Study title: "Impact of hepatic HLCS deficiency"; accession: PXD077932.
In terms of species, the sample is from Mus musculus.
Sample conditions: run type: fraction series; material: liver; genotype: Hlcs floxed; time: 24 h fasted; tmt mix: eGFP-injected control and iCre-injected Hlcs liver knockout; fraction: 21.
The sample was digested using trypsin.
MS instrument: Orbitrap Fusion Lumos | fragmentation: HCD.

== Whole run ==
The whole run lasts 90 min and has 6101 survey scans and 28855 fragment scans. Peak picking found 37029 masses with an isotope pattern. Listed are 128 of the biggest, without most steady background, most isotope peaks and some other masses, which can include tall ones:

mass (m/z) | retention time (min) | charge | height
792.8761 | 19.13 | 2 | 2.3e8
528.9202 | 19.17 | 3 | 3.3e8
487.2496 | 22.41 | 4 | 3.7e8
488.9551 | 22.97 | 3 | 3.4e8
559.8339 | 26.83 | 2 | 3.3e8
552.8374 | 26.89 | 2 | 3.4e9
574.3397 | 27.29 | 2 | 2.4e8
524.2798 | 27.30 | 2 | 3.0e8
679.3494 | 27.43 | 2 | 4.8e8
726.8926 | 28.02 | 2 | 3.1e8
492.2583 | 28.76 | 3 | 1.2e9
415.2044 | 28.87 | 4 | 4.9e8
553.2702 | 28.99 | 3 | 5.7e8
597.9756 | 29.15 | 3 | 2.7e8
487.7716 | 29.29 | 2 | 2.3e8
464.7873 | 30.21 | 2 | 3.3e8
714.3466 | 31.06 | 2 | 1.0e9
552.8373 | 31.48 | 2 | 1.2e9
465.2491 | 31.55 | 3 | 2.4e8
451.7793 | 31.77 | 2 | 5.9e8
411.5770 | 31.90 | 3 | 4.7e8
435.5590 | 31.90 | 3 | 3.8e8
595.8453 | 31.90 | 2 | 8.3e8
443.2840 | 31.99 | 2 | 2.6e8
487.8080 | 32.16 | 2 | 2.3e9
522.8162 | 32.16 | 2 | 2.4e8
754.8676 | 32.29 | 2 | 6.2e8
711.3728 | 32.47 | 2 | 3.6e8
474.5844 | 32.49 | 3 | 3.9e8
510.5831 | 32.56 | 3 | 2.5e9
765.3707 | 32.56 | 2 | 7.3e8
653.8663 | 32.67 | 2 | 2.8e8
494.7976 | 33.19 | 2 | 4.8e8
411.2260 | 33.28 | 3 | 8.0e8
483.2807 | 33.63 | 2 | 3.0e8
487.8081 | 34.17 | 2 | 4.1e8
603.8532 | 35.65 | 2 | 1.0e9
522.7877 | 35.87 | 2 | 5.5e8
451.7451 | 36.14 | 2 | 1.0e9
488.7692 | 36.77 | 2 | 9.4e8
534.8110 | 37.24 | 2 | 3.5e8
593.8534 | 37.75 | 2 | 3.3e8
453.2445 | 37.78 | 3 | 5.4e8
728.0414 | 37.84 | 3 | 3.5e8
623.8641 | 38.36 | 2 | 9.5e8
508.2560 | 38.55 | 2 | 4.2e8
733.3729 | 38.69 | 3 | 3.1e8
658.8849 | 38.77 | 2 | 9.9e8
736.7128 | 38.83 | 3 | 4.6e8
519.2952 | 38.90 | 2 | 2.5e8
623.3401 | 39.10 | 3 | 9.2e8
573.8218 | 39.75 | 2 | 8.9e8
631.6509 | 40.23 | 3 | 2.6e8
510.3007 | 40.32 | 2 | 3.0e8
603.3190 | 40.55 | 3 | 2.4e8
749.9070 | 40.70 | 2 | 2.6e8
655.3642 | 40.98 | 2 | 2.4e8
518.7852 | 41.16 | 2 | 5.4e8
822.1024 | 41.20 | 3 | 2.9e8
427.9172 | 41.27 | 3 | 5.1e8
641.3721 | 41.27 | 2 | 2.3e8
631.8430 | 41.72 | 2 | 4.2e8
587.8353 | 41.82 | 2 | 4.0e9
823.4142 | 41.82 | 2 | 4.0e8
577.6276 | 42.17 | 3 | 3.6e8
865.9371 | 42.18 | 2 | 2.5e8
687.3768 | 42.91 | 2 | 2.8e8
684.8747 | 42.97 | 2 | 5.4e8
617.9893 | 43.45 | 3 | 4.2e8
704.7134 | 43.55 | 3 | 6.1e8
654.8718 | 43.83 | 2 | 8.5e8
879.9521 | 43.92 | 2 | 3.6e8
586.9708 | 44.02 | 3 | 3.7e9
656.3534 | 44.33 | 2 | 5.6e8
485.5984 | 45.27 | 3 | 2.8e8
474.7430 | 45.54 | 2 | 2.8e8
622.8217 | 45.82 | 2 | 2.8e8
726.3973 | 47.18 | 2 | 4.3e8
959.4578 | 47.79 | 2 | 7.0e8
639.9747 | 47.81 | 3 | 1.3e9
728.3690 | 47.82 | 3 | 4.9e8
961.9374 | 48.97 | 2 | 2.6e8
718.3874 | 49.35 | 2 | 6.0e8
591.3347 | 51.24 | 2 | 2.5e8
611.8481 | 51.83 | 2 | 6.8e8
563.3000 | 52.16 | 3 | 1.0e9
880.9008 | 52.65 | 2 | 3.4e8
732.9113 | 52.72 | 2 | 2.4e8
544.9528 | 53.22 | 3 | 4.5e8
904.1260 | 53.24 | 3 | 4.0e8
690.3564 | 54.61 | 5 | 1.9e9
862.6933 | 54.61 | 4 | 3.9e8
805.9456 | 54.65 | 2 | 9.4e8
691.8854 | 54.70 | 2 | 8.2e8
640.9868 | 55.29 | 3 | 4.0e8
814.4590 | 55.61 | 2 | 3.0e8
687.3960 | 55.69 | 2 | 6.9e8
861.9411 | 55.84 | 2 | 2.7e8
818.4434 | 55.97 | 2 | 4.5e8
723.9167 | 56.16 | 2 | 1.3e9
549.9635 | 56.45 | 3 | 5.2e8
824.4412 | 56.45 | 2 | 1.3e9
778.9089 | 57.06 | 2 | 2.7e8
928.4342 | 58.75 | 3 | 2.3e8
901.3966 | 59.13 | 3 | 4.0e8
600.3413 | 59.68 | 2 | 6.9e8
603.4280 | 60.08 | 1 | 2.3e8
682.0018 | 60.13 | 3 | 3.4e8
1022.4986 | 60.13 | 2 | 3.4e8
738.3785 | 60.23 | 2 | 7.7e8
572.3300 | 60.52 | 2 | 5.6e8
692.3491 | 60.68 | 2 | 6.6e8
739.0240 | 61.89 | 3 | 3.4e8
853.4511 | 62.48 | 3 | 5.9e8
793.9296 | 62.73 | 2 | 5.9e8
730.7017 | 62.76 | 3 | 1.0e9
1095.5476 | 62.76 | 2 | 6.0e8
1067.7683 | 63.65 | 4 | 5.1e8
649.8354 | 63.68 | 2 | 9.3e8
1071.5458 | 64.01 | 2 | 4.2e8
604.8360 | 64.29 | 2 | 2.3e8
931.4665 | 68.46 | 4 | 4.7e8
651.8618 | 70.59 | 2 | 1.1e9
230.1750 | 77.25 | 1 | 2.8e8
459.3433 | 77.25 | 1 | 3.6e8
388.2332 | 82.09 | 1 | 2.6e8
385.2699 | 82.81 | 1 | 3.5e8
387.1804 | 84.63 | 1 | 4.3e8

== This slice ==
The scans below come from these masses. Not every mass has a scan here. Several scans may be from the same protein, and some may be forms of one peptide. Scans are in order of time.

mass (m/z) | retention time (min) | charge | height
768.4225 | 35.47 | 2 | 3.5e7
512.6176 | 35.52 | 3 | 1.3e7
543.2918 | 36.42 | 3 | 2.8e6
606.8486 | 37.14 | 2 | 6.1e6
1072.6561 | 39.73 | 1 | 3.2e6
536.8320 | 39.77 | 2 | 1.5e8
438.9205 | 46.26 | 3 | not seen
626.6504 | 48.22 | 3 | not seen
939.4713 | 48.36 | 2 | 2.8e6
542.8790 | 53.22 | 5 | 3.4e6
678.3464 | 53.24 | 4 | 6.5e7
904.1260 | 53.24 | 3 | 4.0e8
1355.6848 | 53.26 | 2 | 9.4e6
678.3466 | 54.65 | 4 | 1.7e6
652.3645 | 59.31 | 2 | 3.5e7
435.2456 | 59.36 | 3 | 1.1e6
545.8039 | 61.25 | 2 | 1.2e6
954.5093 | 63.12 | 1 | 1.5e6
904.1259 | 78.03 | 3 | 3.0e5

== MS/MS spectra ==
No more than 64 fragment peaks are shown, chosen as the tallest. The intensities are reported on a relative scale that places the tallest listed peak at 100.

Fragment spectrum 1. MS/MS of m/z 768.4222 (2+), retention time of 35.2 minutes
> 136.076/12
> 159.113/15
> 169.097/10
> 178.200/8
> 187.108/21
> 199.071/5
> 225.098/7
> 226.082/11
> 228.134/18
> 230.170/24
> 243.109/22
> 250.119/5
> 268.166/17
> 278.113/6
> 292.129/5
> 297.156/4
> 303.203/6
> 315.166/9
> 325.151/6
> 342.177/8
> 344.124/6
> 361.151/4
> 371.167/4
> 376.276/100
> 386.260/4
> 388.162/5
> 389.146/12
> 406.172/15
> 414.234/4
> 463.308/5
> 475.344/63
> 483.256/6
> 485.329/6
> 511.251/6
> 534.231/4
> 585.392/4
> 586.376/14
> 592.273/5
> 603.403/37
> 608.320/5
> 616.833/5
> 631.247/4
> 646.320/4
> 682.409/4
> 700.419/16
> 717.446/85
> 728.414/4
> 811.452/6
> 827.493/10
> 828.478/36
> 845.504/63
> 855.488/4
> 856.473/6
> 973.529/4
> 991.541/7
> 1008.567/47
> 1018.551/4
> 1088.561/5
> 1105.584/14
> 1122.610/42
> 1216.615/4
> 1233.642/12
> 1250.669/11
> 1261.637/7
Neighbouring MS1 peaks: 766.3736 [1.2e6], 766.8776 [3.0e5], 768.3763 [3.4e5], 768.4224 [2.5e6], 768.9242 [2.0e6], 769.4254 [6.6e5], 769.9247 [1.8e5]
Marked peaks:
| m/z | ion |
|---|---|
| 376.276 | y1 |
| 717.446 | y4 |
| 475.344 | y2 |
| 845.504 | y5 |
| 1008.567 | y6 |
| 1122.610 | y7 |
| 603.403 | y3 |
| 828.478 | y5-NH3 |
| 230.170 | whole tag |
| 243.109 | internal QN |
| 187.108 | b2 |
| 228.134 | internal VQ |
| 268.166 | b3-H2O |
| 700.419 | y4-NH3 |
| 406.172 | internal QNY |
| 159.113 | a2 |
| 1105.584 | y7-NH3 |
| 586.376 | y3-NH3 |
| 136.076 | imm(Y) |
| 1233.642 | y8-NH3 |
| 1250.669 | y8 |
| 169.097 | b2-H2O |
| 315.166 | internal SVQ |
| 342.177 | internal VQN |
| 991.541 | y6-NH3 |
| 278.113 | internal NY |
| 511.251 | b5-NH3 |
| 292.129 | internal YQ |
| 250.119 | internal NY-CO |
| 585.392 | y3-H2O |
| 534.231 | internal QNYQ |
| 414.234 | b4 |
| 297.156 | internal SVQ-H2O |
| 371.167 | internal QNQ |
Proposed peptide: VSVQNYQNQVK(tmt)
Chance of being right: 99%
Protein: N-fatty-acyl-amino acid synthase/hydrolase PM20D1 (Pm20d1, Q8C165)

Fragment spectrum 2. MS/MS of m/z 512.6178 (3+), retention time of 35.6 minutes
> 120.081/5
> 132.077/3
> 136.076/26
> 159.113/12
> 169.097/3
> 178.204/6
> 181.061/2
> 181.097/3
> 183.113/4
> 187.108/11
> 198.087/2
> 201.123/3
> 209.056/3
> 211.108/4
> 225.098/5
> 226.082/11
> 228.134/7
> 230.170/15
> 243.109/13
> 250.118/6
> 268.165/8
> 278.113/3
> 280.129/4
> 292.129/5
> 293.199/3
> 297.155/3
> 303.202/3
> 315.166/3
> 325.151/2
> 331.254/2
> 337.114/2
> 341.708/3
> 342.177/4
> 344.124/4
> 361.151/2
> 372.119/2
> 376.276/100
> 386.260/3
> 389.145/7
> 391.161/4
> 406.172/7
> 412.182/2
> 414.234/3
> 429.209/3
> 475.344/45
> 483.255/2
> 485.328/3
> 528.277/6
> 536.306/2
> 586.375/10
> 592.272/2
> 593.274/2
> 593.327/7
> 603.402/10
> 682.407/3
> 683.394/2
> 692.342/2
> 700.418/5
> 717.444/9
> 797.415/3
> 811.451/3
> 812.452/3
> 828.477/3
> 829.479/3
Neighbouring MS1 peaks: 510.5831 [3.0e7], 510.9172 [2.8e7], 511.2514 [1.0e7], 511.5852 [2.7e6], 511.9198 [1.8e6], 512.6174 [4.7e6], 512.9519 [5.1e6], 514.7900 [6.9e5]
The same neutral mass as scan 1, at another charge and at about the same time. Recurring here: that scan's b2, b4, y1, y2, y3 and y4.
Marked peaks:
| m/z | ion |
|---|---|
| 376.276 | y1 |
| 475.344 | y2 |
| 136.076 | imm(Y) |
| 230.170 | whole tag |
| 243.109 | internal QN |
| 159.113 | a2 |
| 187.108 | b2 |
| 586.375 | y3-NH3 |
| 603.402 | y3 |
| 717.444 | y4 |
| 268.165 | b3-H2O |
| 228.134 | internal VQ |
| 406.172 | internal QNY |
| 250.118 | internal NY-CO |
| 528.277 | b5 |
| 700.418 | y4-NH3 |
| 292.129 | internal YQ |
| 342.177 | internal VQN |
| 315.166 | internal SVQ |
| 278.113 | internal NY |
| 429.209 | internal SVQN |
| 829.479 | y5-NH3 M+1 |
| 828.477 | y5-NH3 |
| 169.097 | b2-H2O |
| 414.234 | b4 |
| 297.155 | internal SVQ-H2O |
Proposed peptide: VSVQNYQNQVK(tmt)
Chance of being right: 99%
Protein: N-fatty-acyl-amino acid synthase/hydrolase PM20D1 (Pm20d1, Q8C165)

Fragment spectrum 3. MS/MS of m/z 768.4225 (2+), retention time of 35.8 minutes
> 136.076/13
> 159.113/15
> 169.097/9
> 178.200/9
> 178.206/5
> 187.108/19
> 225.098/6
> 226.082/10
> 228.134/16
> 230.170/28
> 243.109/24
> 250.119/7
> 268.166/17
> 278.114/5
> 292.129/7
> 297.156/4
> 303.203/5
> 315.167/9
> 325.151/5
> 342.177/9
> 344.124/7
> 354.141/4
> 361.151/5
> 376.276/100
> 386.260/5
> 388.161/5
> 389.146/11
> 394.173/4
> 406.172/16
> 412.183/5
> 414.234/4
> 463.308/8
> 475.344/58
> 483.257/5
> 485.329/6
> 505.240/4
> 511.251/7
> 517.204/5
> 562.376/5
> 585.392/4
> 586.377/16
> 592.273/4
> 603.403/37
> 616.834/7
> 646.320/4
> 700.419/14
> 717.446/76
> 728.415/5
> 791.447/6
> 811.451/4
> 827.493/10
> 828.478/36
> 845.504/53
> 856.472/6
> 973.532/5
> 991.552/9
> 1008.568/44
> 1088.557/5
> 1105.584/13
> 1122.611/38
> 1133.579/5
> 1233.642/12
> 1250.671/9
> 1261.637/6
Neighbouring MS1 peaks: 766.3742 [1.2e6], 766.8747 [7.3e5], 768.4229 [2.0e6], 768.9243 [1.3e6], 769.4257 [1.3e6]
The same precursor as scan 1. Shared peaks include scan 1's y1, y2, y3, y4, y5, y6, y7 and y8.
Marked peaks:
| m/z | ion |
|---|---|
| 376.276 | y1 |
| 717.446 | y4 |
| 475.344 | y2 |
| 845.504 | y5 |
| 1008.568 | y6 |
| 1122.611 | y7 |
| 603.403 | y3 |
| 828.478 | y5-NH3 |
| 230.170 | whole tag |
| 243.109 | internal QN |
| 187.108 | b2 |
| 268.166 | b3-H2O |
| 228.134 | internal VQ |
| 586.377 | y3-NH3 |
| 406.172 | internal QNY |
| 159.113 | a2 |
| 700.419 | y4-NH3 |
| 136.076 | imm(Y) |
| 1105.584 | y7-NH3 |
| 1233.642 | y8-NH3 |
| 169.097 | b2-H2O |
| 1250.671 | y8 |
| 315.167 | internal SVQ |
| 342.177 | internal VQN |
| 250.119 | internal NY-CO |
| 511.251 | b5-NH3 |
| 292.129 | internal YQ |
| 278.114 | internal NY |
| 414.234 | b4 |
| 505.240 | internal VQNY |
| 585.392 | y3-H2O |
| 297.156 | internal SVQ-H2O |
Proposed peptide: VSVQNYQNQVK(tmt)
Chance of being right: 99%
Protein: N-fatty-acyl-amino acid synthase/hydrolase PM20D1 (Pm20d1, Q8C165)

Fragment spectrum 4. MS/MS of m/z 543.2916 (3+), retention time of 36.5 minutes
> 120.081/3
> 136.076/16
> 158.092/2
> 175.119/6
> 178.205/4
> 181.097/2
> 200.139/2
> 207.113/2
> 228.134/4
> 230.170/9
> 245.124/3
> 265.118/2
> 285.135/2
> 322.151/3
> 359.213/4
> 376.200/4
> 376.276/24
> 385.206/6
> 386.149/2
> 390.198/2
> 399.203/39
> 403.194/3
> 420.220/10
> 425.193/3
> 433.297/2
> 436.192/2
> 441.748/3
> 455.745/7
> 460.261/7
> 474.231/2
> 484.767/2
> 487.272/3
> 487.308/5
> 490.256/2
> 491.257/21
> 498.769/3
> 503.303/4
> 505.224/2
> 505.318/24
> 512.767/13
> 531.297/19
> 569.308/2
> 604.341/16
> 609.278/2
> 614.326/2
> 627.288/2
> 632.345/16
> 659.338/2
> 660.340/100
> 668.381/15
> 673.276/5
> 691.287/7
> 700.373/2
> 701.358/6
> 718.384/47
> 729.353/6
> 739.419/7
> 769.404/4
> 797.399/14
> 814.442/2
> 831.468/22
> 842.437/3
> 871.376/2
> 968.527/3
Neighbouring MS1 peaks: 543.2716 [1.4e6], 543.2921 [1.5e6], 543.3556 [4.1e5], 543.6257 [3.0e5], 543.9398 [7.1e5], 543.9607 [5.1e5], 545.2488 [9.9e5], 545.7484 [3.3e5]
Marked peaks:
| m/z | ion |
|---|---|
| 660.340 | b4 |
| 718.384 | y7 |
| 399.203 | b5²⁺ |
| 831.468 | y8 |
| 491.257 | y5 |
| 531.297 | b3 |
| 604.341 | y6 |
| 632.345 | a4 |
| 797.399 | b5 |
| 512.767 | b7²⁺ |
| 420.220 | y4 |
| 230.170 | whole tag |
| 460.261 | b2 |
| 455.745 | b6²⁺ |
| 701.358 | y7-NH3 |
| 175.119 | y1 |
| 503.303 | a3 |
| 228.134 | internal LN |
| 359.213 | b1 |
| 769.404 | a5 |
| 245.124 | y2-NH3 |
| 968.527 | y9 |
| 403.194 | y4-NH3 |
| 158.092 | y1-NH3 |
| 700.373 | y7-H2O |
| 474.231 | y5-NH3 |
| 390.198 | b5-H2O²⁺ |
| 569.308 | b8²⁺ |
| 814.442 | y8-NH3 |
| 200.139 | internal LN-CO |
| 484.767 | y9²⁺ |
Proposed peptide: (tmt)-ETAEHLNLAGTSR
Chance of being right: 99%
Protein: Liprin-beta-1 (Ppfibp1, Q8C8U0)

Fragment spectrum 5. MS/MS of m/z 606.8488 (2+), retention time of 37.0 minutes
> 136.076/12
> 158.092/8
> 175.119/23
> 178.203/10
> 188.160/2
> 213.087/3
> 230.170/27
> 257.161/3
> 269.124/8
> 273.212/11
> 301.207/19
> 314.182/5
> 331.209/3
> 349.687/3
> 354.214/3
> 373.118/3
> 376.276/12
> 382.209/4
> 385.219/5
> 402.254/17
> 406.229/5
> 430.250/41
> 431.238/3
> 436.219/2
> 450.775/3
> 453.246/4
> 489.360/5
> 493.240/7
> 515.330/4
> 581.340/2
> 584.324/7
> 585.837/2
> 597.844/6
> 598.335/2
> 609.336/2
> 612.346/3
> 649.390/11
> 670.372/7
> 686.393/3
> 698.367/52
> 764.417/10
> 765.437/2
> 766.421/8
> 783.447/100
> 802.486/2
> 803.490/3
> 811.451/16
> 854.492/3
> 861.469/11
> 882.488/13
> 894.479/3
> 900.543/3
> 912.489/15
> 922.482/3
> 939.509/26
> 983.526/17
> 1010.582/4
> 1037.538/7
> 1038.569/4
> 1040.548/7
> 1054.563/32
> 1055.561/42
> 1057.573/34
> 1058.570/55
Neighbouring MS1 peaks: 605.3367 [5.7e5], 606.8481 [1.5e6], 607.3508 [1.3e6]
Marked peaks:
| m/z | ion |
|---|---|
| 783.447 | y8 |
| 698.367 | b5 |
| 430.250 | b2 |
| 230.170 | whole tag |
| 939.509 | b8 |
| 175.119 | y1 |
| 301.207 | b1 |
| 402.254 | a2 |
| 811.451 | b6 |
| 912.489 | y9 |
| 882.488 | b7 |
| 273.212 | a1 |
| 766.421 | y8-NH3 |
| 269.124 | internal PGN |
| 158.092 | y1-NH3 |
| 584.324 | b4 |
| 670.372 | a5 |
| 597.844 | precursor-H2O²⁺ |
| 385.219 | y4-NH3 |
| 314.182 | y3-NH3 |
| 382.209 | internal PGNL |
| 1010.582 | a9 |
| 453.246 | internal PGNLA |
| 515.330 | y5 |
| 1038.569 | b9 |
| 612.346 | y6-NH3 |
| 686.393 | y7 |
| 257.161 | y2-NH3 |
| 894.479 | y9-H2O |
| 922.482 | b8-NH3 |
| 854.492 | a7 |
| 331.209 | y3 |
| 598.335 | precursor-NH3²⁺ |
Proposed peptide: (tmt)-AEPGNLAGVR
Chance of being right: 99%
Protein: Cytosolic Fe-S cluster assembly factor NUBP2 (Nubp2, Q9R061)

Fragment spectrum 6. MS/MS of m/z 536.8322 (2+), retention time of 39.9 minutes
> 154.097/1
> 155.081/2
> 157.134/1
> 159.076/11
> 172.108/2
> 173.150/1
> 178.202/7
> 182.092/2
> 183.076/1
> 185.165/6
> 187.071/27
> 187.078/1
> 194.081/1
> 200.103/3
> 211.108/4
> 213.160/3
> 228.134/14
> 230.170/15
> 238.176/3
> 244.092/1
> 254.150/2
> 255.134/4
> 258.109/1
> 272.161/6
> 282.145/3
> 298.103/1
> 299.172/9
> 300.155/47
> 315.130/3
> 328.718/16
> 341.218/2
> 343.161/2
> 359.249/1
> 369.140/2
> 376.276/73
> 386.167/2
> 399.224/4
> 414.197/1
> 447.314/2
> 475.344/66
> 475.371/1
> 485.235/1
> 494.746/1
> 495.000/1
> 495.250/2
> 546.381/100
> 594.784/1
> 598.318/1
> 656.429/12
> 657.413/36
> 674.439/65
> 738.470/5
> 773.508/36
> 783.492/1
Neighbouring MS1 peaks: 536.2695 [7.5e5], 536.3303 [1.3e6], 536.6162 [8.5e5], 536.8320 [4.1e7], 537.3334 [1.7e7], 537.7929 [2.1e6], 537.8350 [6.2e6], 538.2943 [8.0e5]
Marked peaks:
| m/z | ion |
|---|---|
| 546.381 | y3 |
| 376.276 | y1 |
| 475.344 | y2 |
| 674.439 | y4 |
| 300.155 | b3 |
| 657.413 | y4-NH3 |
| 773.508 | y5 |
| 187.071 | b2 |
| 230.170 | whole tag |
| 228.134 | internal VQ |
| 656.429 | y4-H2O |
| 159.076 | a2 |
| 299.172 | internal VQA |
| 272.161 | a3 |
| 185.165 | internal IV-CO |
| 399.224 | b4 |
| 213.160 | internal IV |
| 282.145 | b3-H2O |
| 200.103 | internal QA |
| 172.108 | internal QA-CO |
| 341.218 | internal IVQ |
| 359.249 | y1-NH3 |
| 598.318 | b6 |
Proposed peptide: DAIVQAVK(tmt)
Chance of being right: 99%
Protein: Transketolase (Tkt, P40142)

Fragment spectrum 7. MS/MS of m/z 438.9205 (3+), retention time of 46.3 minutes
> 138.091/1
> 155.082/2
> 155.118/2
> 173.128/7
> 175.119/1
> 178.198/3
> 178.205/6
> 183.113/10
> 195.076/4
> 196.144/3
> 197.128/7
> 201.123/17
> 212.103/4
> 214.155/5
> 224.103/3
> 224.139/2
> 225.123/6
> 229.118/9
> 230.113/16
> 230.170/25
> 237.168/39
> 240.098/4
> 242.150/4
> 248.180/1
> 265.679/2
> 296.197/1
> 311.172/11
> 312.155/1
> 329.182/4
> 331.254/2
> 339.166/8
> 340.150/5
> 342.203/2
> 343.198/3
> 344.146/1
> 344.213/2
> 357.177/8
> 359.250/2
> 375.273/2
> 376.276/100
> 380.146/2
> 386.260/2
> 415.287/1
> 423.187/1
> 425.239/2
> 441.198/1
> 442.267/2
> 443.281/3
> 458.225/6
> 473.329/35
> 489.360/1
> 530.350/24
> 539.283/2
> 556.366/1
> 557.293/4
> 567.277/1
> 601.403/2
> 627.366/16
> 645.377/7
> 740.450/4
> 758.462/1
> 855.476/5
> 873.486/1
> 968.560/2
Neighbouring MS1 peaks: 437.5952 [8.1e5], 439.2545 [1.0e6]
Marked peaks:
| m/z | ion |
|---|---|
| 376.276 | y1 |
| 237.168 | y2²⁺ |
| 473.329 | y2 |
| 230.170 | whole tag |
| 530.350 | y3 |
| 201.123 | b2 |
| 627.366 | y4-H2O |
| 230.113 | internal TQ |
| 311.172 | b3-H2O |
| 183.113 | b2-H2O |
| 229.118 | internal LD |
| 357.177 | internal QLD |
| 173.128 | a2 |
| 645.377 | y4 |
| 458.225 | internal TQLD |
| 855.476 | y6-H2O |
| 214.155 | internal QL-CO |
| 329.182 | b3 |
| 740.450 | y5-H2O |
| 557.293 | b5 |
| 212.103 | internal TQ-H2O |
| 242.150 | internal QL |
| 343.198 | internal TQL |
| 539.283 | b5-H2O |
| 359.250 | y1-NH3 |
| 442.267 | b4 |
| 425.239 | b4-NH3 |
| 155.082 | internal GP |
| 265.679 | y3²⁺ |
| 968.560 | y7-H2O |
| 342.203 | internal LDL |
| 344.146 | internal DLD |
| 312.155 | b3-NH3 |
| 873.486 | y6 |
| 758.462 | y5 |
Proposed peptide: VTQLDLDGPK(tmt)
Chance of being right: 99%
Protein: 28 kDa heat- and acid-stable phosphoprotein (Pdap1, Q3UHX2)

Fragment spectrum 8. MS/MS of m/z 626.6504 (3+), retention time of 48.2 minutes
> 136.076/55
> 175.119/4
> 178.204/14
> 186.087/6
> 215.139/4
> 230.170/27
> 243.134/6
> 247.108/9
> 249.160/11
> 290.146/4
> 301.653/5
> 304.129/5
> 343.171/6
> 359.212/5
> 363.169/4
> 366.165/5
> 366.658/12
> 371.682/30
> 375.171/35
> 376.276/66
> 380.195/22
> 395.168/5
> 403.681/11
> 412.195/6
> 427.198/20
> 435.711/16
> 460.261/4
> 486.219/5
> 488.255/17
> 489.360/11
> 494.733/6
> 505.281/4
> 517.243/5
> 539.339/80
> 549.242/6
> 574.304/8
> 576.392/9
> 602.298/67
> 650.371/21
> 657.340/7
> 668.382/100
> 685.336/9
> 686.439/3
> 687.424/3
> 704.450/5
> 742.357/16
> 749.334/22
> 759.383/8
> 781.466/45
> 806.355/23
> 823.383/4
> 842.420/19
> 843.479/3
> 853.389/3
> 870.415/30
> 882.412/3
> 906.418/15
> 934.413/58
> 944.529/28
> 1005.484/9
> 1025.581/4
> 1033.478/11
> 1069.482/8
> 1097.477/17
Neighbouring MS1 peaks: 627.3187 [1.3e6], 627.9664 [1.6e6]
Marked peaks:
| m/z | ion |
|---|---|
| 668.382 | y3 |
| 539.339 | y2 |
| 602.298 | b3 |
| 376.276 | y1 |
| 934.413 | b6 |
| 136.076 | imm(Y) |
| 781.466 | y4 |
| 870.415 | b6-CH4SO |
| 944.529 | y5 |
| 230.170 | whole tag |
| 806.355 | b5 |
| 749.334 | b4 |
| 650.371 | y3-H2O |
| 1097.477 | b7 |
| 488.255 | b2 |
| 742.357 | b5-CH4SO |
| 906.418 | a6 |
| 1033.478 | b7-CH4SO |
| 685.336 | b4-CH4SO |
| 574.304 | a3 |
| 1069.482 | a7 |
| 186.087 | internal GQ |
| 243.134 | internal IE |
| 359.212 | b1 |
| 215.139 | internal IE-CO |
| 460.261 | a2 |
Proposed peptide: (tmt)-EENM(ox)GQYIEYK(tmt)
Chance of being right: 99%
Protein: 15-hydroxyprostaglandin dehydrogenase [NAD(+)] (Hpgd, Q8VCC1)

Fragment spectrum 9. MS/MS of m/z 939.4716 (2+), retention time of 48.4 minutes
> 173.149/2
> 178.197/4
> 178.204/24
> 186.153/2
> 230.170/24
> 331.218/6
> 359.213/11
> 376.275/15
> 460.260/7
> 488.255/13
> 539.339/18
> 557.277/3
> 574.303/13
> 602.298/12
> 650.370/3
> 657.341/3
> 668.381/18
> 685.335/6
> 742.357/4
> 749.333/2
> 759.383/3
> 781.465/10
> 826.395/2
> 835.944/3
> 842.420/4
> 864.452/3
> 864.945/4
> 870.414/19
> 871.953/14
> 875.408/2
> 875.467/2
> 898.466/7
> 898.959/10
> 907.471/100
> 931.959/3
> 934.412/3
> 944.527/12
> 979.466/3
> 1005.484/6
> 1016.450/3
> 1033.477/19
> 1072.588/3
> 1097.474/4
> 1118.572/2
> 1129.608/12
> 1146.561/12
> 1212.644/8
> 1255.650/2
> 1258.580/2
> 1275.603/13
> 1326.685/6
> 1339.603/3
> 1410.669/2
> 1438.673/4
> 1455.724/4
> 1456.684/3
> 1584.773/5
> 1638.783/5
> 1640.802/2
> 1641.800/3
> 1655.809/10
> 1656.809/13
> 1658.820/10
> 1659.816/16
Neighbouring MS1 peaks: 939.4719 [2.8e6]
Same neutral mass as scan 8, at another charge and at about the same time. Recurring here: that scan's b4, b6, b7, y1, y2, y3, y4 and y5.
Marked peaks:
| m/z | ion |
|---|---|
| 907.471 | precursor-CH4SO²⁺ |
| 230.170 | whole tag |
| 1033.477 | b7-CH4SO |
| 870.414 | b6-CH4SO |
| 668.381 | y3 |
| 539.339 | y2 |
| 376.275 | y1 |
| 1275.603 | b9-CH4SO |
| 574.303 | a3 |
| 488.255 | b2 |
| 602.298 | b3 |
| 1129.608 | y7 |
| 1146.561 | b8-CH4SO |
| 944.527 | y5 |
| 359.213 | b1 |
| 781.465 | y4 |
| 1212.644 | y8-CH4SO |
| 460.260 | a2 |
| 1326.685 | y9-CH4SO |
| 331.218 | a1 |
| 685.335 | b4-CH4SO |
| 1438.673 | b10-CH4SO |
| 742.357 | b5-CH4SO |
| 1097.474 | b7 |
| 1455.724 | y10-CH4SO |
| 934.412 | b6 |
| 650.370 | y3-H2O |
| 1072.588 | y6 |
| 1339.603 | b9 |
| 749.333 | b4 |
Proposed peptide: (tmt)-EENM(ox)GQYIEYK(tmt)
Chance of being right: 99%
Protein: 15-hydroxyprostaglandin dehydrogenase [NAD(+)] (Hpgd, Q8VCC1)

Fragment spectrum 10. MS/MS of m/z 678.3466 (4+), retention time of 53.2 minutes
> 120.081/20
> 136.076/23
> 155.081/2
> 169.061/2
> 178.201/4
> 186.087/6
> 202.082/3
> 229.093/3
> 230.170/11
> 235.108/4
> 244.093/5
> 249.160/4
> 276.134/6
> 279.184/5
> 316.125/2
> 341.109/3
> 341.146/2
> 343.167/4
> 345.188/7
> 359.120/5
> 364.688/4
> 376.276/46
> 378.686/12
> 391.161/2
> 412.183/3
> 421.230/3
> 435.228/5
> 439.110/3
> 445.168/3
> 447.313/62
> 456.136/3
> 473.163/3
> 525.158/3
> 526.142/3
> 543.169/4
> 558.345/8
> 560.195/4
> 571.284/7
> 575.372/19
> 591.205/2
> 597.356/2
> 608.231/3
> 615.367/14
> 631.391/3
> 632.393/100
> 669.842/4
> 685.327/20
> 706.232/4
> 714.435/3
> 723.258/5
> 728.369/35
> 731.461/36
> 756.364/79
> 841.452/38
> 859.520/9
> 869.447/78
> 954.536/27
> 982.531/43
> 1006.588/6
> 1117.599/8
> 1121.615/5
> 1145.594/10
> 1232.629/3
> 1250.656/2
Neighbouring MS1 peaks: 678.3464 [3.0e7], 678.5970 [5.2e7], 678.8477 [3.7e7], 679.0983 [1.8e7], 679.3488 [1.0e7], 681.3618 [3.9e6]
Marked peaks:
| m/z | ion |
|---|---|
| 632.393 | y4 |
| 756.364 | b7 |
| 869.447 | b8 |
| 447.313 | y2 |
| 376.276 | y1 |
| 982.531 | b9 |
| 841.452 | a8 |
| 731.461 | y5 |
| 728.369 | a7 |
| 954.536 | a9 |
| 136.076 | imm(Y) |
| 685.327 | b6 |
| 120.081 | imm(F) |
| 575.372 | y3 |
| 615.367 | y4-NH3 |
| 378.686 | b7²⁺ |
| 230.170 | whole tag |
| 1145.594 | b10 |
| 859.520 | y6 |
| 558.345 | y3-NH3 |
| 1117.599 | a10 |
| 345.188 | b3 |
| 571.284 | b5 |
| 1006.588 | y7 |
| 276.134 | internal FQ |
| 186.087 | internal NA |
| 1121.615 | y8 |
| 435.228 | b8²⁺ |
| 244.093 | internal EN |
| 359.120 | internal NED |
| 343.167 | b6²⁺ |
| 229.093 | internal NN |
| 473.163 | internal NNED |
| 202.082 | internal SN |
| 341.109 | internal NED-H2O |
| 1232.629 | b11 |
| 412.183 | internal PENA |
| 445.168 | internal SNNE |
| 714.435 | y5-NH3 |
| 1250.656 | y9 |
| 316.125 | internal SNN |
| 341.146 | internal PEN |
| 391.161 | internal DFQ |
Proposed peptide: TSRPENAIIYSNNEDFQVGQAK(tmt)
Chance of being right: 99%
Protein: Transketolase (Tkt, P40142)

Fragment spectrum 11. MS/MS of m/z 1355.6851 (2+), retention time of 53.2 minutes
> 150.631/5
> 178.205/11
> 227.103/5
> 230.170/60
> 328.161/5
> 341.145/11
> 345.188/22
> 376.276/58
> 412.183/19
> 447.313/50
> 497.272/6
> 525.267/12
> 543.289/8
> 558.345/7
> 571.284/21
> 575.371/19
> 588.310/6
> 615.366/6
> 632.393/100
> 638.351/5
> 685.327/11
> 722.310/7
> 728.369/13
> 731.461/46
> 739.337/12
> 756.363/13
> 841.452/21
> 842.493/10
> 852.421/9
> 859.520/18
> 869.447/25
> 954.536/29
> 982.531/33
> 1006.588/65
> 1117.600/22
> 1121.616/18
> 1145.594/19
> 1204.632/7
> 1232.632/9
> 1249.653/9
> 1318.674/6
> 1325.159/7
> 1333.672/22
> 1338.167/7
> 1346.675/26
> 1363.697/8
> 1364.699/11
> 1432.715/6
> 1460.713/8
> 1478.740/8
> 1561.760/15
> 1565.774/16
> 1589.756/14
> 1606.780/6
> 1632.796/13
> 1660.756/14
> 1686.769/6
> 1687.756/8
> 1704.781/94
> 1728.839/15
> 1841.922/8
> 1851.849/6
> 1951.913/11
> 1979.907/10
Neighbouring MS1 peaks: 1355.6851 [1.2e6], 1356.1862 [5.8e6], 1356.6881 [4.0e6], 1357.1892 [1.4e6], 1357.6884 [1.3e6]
The same neutral mass as scan 10, at another charge and at about the same time. The peaks in common include that scan's y1, y2, y3, y4, y5, y6, y7 and y8.
Marked peaks:
| m/z | ion |
|---|---|
| 632.393 | y4 |
| 1704.781 | b15 |
| 1006.588 | y7 |
| 230.170 | whole tag |
| 376.276 | y1 |
| 447.313 | y2 |
| 731.461 | y5 |
| 982.531 | b9 |
| 954.536 | a9 |
| 1346.675 | b12 |
| 869.447 | b8 |
| 345.188 | b3 |
| 1117.600 | a10 |
| 571.284 | b5 |
| 841.452 | a8 |
| 412.183 | internal PENA |
| 575.371 | y3 |
| 1145.594 | b10 |
| 859.520 | y6 |
| 1121.616 | y8 |
| 1565.774 | y12 |
| 1728.839 | y13 |
| 1561.760 | a14 |
| 1589.756 | b14 |
| 756.363 | b7 |
| 728.369 | a7 |
| 739.337 | b7-NH3 |
| 525.267 | internal PENAI |
| 341.145 | internal PEN |
| 1951.913 | a17 |
| 1364.699 | y10 |
| 685.327 | b6 |
| 842.493 | y6-NH3 |
| 1979.907 | b17 |
| 1232.632 | b11 |
| 852.421 | b8-NH3 |
| 1687.756 | b15-NH3 |
| 1841.922 | y14 |
| 543.289 | a5 |
| 1478.740 | y11 |
| 1460.713 | b13 |
| 1204.632 | a11 |
| 558.345 | y3-NH3 |
| 615.366 | y4-NH3 |
| 1686.769 | b15-H2O |
| 1432.715 | a13 |
| 1318.674 | a12 |
| 1851.849 | b16 |
| 328.161 | b3-NH3 |
| 227.103 | internal PE |
| 638.351 | internal PENAII |
Proposed peptide: TSRPENAIIYSNNEDFQVGQAK(tmt)
Chance of being right: 99%
Protein: Transketolase (Tkt, P40142)

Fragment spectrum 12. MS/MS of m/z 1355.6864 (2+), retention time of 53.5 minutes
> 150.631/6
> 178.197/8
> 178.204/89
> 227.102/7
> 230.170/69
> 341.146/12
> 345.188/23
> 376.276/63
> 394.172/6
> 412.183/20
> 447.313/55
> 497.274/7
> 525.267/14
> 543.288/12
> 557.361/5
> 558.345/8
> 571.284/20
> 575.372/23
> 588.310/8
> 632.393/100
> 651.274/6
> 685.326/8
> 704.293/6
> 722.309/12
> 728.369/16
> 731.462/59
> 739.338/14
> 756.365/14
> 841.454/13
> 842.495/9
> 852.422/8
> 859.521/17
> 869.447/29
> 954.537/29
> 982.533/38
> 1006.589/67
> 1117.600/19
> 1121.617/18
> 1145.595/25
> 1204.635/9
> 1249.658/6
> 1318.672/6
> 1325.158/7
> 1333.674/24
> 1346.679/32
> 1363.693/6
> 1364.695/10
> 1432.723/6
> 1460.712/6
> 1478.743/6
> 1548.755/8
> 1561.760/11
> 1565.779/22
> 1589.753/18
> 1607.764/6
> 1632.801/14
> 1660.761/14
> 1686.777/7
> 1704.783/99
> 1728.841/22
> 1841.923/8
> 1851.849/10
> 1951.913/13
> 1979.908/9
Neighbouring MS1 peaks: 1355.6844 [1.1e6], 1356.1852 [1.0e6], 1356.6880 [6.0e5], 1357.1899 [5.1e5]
The same neutral mass as scan 10, in a different charge state and at about the same time. The peaks in common include that scan's y1, y2, y3, y4, y5, y6, y7 and y8.
Marked peaks:
| m/z | ion |
|---|---|
| 632.393 | y4 |
| 1704.783 | b15 |
| 230.170 | whole tag |
| 1006.589 | y7 |
| 376.276 | y1 |
| 731.462 | y5 |
| 447.313 | y2 |
| 982.533 | b9 |
| 1346.679 | b12 |
| 869.447 | b8 |
| 954.537 | a9 |
| 1145.595 | b10 |
| 345.188 | b3 |
| 575.372 | y3 |
| 1728.841 | y13 |
| 1565.779 | y12 |
| 412.183 | internal PENA |
| 571.284 | b5 |
| 1117.600 | a10 |
| 1121.617 | y8 |
| 1589.753 | b14 |
| 859.521 | y6 |
| 728.369 | a7 |
| 739.338 | b7-NH3 |
| 525.267 | internal PENAI |
| 756.365 | b7 |
| 841.454 | a8 |
| 1951.913 | a17 |
| 341.146 | internal PEN |
| 543.288 | a5 |
| 1561.760 | a14 |
| 1364.695 | y10 |
| 1851.849 | b16 |
| 1979.908 | b17 |
| 842.495 | y6-NH3 |
| 1841.923 | y14 |
| 852.422 | b8-NH3 |
| 558.345 | y3-NH3 |
| 1548.755 | y12-NH3 |
| 685.326 | b6 |
| 1686.777 | b15-H2O |
| 227.102 | internal PE |
| 1432.723 | a13 |
| 1478.743 | y11 |
| 1318.672 | a12 |
| 1460.712 | b13 |
| 557.361 | y3-H2O |
Proposed peptide: TSRPENAIIYSNNEDFQVGQAK(tmt)
Chance of being right: 99%
Protein: Transketolase (Tkt, P40142)

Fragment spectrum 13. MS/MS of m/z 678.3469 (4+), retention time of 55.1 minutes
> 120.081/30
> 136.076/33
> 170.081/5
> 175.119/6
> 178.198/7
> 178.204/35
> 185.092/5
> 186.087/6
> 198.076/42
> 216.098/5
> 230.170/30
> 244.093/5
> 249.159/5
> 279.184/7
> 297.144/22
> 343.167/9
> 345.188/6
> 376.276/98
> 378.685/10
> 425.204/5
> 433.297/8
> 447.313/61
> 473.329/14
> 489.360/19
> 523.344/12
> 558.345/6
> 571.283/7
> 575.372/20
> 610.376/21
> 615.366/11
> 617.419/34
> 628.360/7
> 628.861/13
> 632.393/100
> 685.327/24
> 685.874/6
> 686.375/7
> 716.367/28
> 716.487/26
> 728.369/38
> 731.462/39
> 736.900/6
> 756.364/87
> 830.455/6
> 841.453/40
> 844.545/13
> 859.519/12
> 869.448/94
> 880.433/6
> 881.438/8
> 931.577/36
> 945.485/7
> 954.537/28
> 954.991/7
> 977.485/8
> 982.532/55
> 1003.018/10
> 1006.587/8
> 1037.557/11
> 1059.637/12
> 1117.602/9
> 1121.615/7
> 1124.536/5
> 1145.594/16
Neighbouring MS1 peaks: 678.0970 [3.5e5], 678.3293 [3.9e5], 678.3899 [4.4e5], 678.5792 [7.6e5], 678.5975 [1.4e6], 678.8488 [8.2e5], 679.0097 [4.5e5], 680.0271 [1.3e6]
The same neutral mass as scan 12, in a different charge state, but 2 min later. The peaks in common include that scan's y1, y2, y3, y4, y5, y6, y7 and y8.
Marked peaks:
| m/z | ion |
|---|---|
| 632.393 | y4 |
| 376.276 | y1 |
| 869.448 | b8 |
| 756.364 | b7 |
| 447.313 | y2 |
| 982.532 | b9 |
| 841.453 | a8 |
| 731.462 | y5 |
| 728.369 | a7 |
| 136.076 | imm(Y) |
| 120.081 | imm(F) |
| 230.170 | whole tag |
| 954.537 | a9 |
| 685.327 | b6 |
| 575.372 | y3 |
| 1145.594 | b10 |
| 859.519 | y6 |
| 615.366 | y4-NH3 |
| 378.685 | b7²⁺ |
| 1117.602 | a10 |
| 343.167 | b6²⁺ |
| 1006.587 | y7 |
| 1121.615 | y8 |
| 571.283 | b5 |
| 345.188 | b3 |
| 558.345 | y3-NH3 |
| 186.087 | internal NA |
| 216.098 | internal EN-CO |
| 244.093 | internal EN |
Proposed peptide: TSRPENAIIYSNNEDFQVGQAK(tmt)
Chance of being right: 99%
Protein: Transketolase (Tkt, P40142)

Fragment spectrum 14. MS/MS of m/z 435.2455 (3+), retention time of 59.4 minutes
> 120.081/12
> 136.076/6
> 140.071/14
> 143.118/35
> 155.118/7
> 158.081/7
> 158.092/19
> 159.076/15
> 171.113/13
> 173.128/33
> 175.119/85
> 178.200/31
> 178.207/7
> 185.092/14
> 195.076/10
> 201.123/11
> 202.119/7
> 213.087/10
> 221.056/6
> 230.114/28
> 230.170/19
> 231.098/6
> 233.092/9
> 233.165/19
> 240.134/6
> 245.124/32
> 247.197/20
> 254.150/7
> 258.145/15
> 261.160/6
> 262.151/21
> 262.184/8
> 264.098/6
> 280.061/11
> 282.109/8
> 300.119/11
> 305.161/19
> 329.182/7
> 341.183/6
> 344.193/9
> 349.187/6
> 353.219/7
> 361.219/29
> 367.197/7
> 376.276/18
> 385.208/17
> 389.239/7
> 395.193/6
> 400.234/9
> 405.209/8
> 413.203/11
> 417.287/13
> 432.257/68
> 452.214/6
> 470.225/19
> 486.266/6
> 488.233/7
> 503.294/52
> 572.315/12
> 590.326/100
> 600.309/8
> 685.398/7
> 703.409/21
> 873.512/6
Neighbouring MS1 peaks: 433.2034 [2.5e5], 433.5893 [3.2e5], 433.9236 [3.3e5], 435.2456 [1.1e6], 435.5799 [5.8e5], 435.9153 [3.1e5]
Marked peaks:
| m/z | ion |
|---|---|
| 590.326 | y6 |
| 175.119 | y1 |
| 432.257 | y4 |
| 503.294 | y5 |
| 143.118 | internal IG-CO |
| 173.128 | internal SI-CO |
| 245.124 | y2-NH3 |
| 361.219 | y3 |
| 230.114 | internal SAA |
| 262.151 | y2 |
| 703.409 | y7 |
| 470.225 | b5-H2O |
| 158.092 | y1-NH3 |
| 159.076 | internal SA |
| 258.145 | internal SIG |
| 171.113 | internal IG |
| 572.315 | y6-H2O |
| 201.123 | internal SI |
| 300.119 | b3-H2O |
| 413.203 | b4-H2O |
| 213.087 | b2-H2O |
| 400.234 | y8-NH3²⁺ |
| 344.193 | y3-NH3 |
| 685.398 | y7-H2O |
| 329.182 | internal SAAV |
| 488.233 | b5 |
| 240.134 | internal SIG-H2O |
| 231.098 | b2 |
| 873.512 | y9 |
| 486.266 | y5-NH3 |
Proposed peptide: ETSIGILSAAVSR
Chance of being right: 99%
Protein: N-fatty-acyl-amino acid synthase/hydrolase PM20D1 (Pm20d1, Q8C165)

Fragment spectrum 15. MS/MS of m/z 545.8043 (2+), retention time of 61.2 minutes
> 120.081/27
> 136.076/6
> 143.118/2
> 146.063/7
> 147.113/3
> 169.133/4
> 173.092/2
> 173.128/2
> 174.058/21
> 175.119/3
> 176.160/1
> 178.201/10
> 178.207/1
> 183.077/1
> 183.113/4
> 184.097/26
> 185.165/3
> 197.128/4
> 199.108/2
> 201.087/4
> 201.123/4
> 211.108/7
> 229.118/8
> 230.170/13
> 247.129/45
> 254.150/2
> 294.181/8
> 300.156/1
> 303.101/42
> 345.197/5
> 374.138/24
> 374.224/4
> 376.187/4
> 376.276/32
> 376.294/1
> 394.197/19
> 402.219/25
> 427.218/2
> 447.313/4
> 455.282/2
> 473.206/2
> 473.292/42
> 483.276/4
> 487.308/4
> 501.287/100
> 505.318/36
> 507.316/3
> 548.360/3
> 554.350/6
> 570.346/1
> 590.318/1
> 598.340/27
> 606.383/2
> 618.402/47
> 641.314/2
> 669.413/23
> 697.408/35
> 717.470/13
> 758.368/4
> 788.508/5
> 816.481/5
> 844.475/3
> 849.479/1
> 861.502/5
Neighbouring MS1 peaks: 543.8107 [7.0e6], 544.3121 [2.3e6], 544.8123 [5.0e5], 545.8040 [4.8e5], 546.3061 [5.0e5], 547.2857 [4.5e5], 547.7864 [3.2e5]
Marked peaks:
| m/z | ion |
|---|---|
| 618.402 | y3 |
| 303.101 | b2 |
| 505.318 | y2 |
| 376.276 | y1 |
| 374.138 | b3 |
| 174.058 | b1 |
| 717.470 | y4 |
| 230.170 | whole tag |
| 146.063 | a1 |
| 788.508 | y5 |
| 487.308 | y2-H2O |
| 473.206 | b4 |
| 300.156 | internal EAV |
Proposed peptide: (ac)-MEAVIEK(tmt)
Chance of being right: 50%
Next best: (ac)-MEAVLEK(tmt), probability 50%
The I/L forms fit the peaks equally well.
Protein: Protein MTSS 1 (Mtss1, Q8R1S4) (or a close relative)

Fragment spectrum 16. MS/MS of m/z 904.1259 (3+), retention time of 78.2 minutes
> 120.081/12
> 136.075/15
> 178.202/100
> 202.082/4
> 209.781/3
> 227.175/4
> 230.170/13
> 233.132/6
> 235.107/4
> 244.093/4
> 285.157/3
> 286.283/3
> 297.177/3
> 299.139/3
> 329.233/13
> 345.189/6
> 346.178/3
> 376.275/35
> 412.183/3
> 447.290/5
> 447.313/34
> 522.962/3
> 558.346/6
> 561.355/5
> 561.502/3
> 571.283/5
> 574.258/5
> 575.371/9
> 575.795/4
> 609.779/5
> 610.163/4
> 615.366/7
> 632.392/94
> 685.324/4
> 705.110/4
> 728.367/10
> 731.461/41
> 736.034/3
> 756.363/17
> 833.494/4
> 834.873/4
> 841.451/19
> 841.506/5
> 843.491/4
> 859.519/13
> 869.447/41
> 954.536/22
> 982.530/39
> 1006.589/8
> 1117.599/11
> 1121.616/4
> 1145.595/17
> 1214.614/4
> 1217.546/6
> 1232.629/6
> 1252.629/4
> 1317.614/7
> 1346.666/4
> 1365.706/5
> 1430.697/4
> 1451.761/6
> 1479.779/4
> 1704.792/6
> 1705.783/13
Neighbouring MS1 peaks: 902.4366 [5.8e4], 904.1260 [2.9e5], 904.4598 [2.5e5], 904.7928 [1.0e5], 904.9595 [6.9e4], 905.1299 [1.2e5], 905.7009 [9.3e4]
The same neutral mass as scan 11, at another charge, but 25 min later. The peaks in common include scan 11's y1, y2, y3, y4, y5, y6, y7 and y8.
Marked peaks:
| m/z | ion |
|---|---|
| 632.392 | y4 |
| 731.461 | y5 |
| 869.447 | b8 |
| 982.530 | b9 |
| 376.275 | y1 |
| 447.313 | y2 |
| 954.536 | a9 |
| 841.451 | a8 |
| 1145.595 | b10 |
| 756.363 | b7 |
| 136.075 | imm(Y) |
| 230.170 | whole tag |
| 859.519 | y6 |
| 120.081 | imm(F) |
| 1117.599 | a10 |
| 728.367 | a7 |
| 575.371 | y3 |
| 1006.589 | y7 |
| 615.366 | y4-NH3 |
| 1704.792 | b15 |
| 1232.629 | b11 |
| 558.346 | y3-NH3 |
| 345.189 | b3 |
| 571.283 | b5 |
| 1214.614 | b11-H2O |
| 227.175 | internal II |
| 685.324 | b6 |
| 244.093 | internal EN |
| 1121.616 | y8 |
| 1346.666 | b12 |
| 202.082 | internal SN |
| 1252.629 | y20-H2O²⁺ |
| 285.157 | internal QVG |
| 412.183 | internal PENA |
Proposed peptide: TSRPENAIIYSNNEDFQVGQAK(tmt)
Chance of being right: 99%
Protein: Transketolase (Tkt, P40142)

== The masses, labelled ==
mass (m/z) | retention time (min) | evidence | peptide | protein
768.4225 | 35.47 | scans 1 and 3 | VSVQNYQNQVK(tmt) | Pm20d1
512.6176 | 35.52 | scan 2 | VSVQNYQNQVK(tmt) | Pm20d1
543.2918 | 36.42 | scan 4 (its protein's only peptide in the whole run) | (tmt)-ETAEHLNLAGTSR | Ppfibp1 (rests on one peptide)
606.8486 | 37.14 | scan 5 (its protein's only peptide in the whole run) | (tmt)-AEPGNLAGVR | Nubp2 (rests on one peptide)
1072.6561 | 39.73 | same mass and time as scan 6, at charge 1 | DAIVQAVK(tmt) | Tkt
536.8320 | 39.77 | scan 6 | DAIVQAVK(tmt) | Tkt
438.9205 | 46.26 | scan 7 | VTQLDLDGPK(tmt) | Pdap1
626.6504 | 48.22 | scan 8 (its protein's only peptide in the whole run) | (tmt)-EENM(ox)GQYIEYK(tmt) | Hpgd (rests on one peptide)
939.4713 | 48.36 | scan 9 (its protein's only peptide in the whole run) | (tmt)-EENM(ox)GQYIEYK(tmt) | Hpgd (rests on one peptide)
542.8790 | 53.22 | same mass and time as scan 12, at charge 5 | TSRPENAIIYSNNEDFQVGQAK(tmt) | Tkt
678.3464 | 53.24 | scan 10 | TSRPENAIIYSNNEDFQVGQAK(tmt) | Tkt
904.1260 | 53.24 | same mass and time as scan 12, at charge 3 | TSRPENAIIYSNNEDFQVGQAK(tmt) | Tkt
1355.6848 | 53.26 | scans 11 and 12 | TSRPENAIIYSNNEDFQVGQAK(tmt) | Tkt
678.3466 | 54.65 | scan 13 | TSRPENAIIYSNNEDFQVGQAK(tmt) | Tkt
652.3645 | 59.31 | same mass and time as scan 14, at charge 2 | ETSIGILSAAVSR | Pm20d1
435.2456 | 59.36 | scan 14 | ETSIGILSAAVSR | Pm20d1
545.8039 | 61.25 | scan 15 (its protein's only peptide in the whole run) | (ac)-MEAVIEK(tmt) (I or L uncertain) | Mtss1 (or a close relative) (rests on one peptide)
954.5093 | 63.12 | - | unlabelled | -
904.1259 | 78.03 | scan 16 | TSRPENAIIYSNNEDFQVGQAK(tmt) | Tkt

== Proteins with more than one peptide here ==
- Scans 1, 2, 3 and 14: 2 peptides of N-fatty-acyl-amino acid synthase/hydrolase PM20D1 (Pm20d1, Q8C165). These scans cover residues 265-277 and 471-481 of its 503 residues.
- Scans 6, 10, 11, 12, 13 and 16: 2 peptides of Transketolase (Tkt, P40142). These scans cover residues 472-493 and 610-617 of its 623 residues.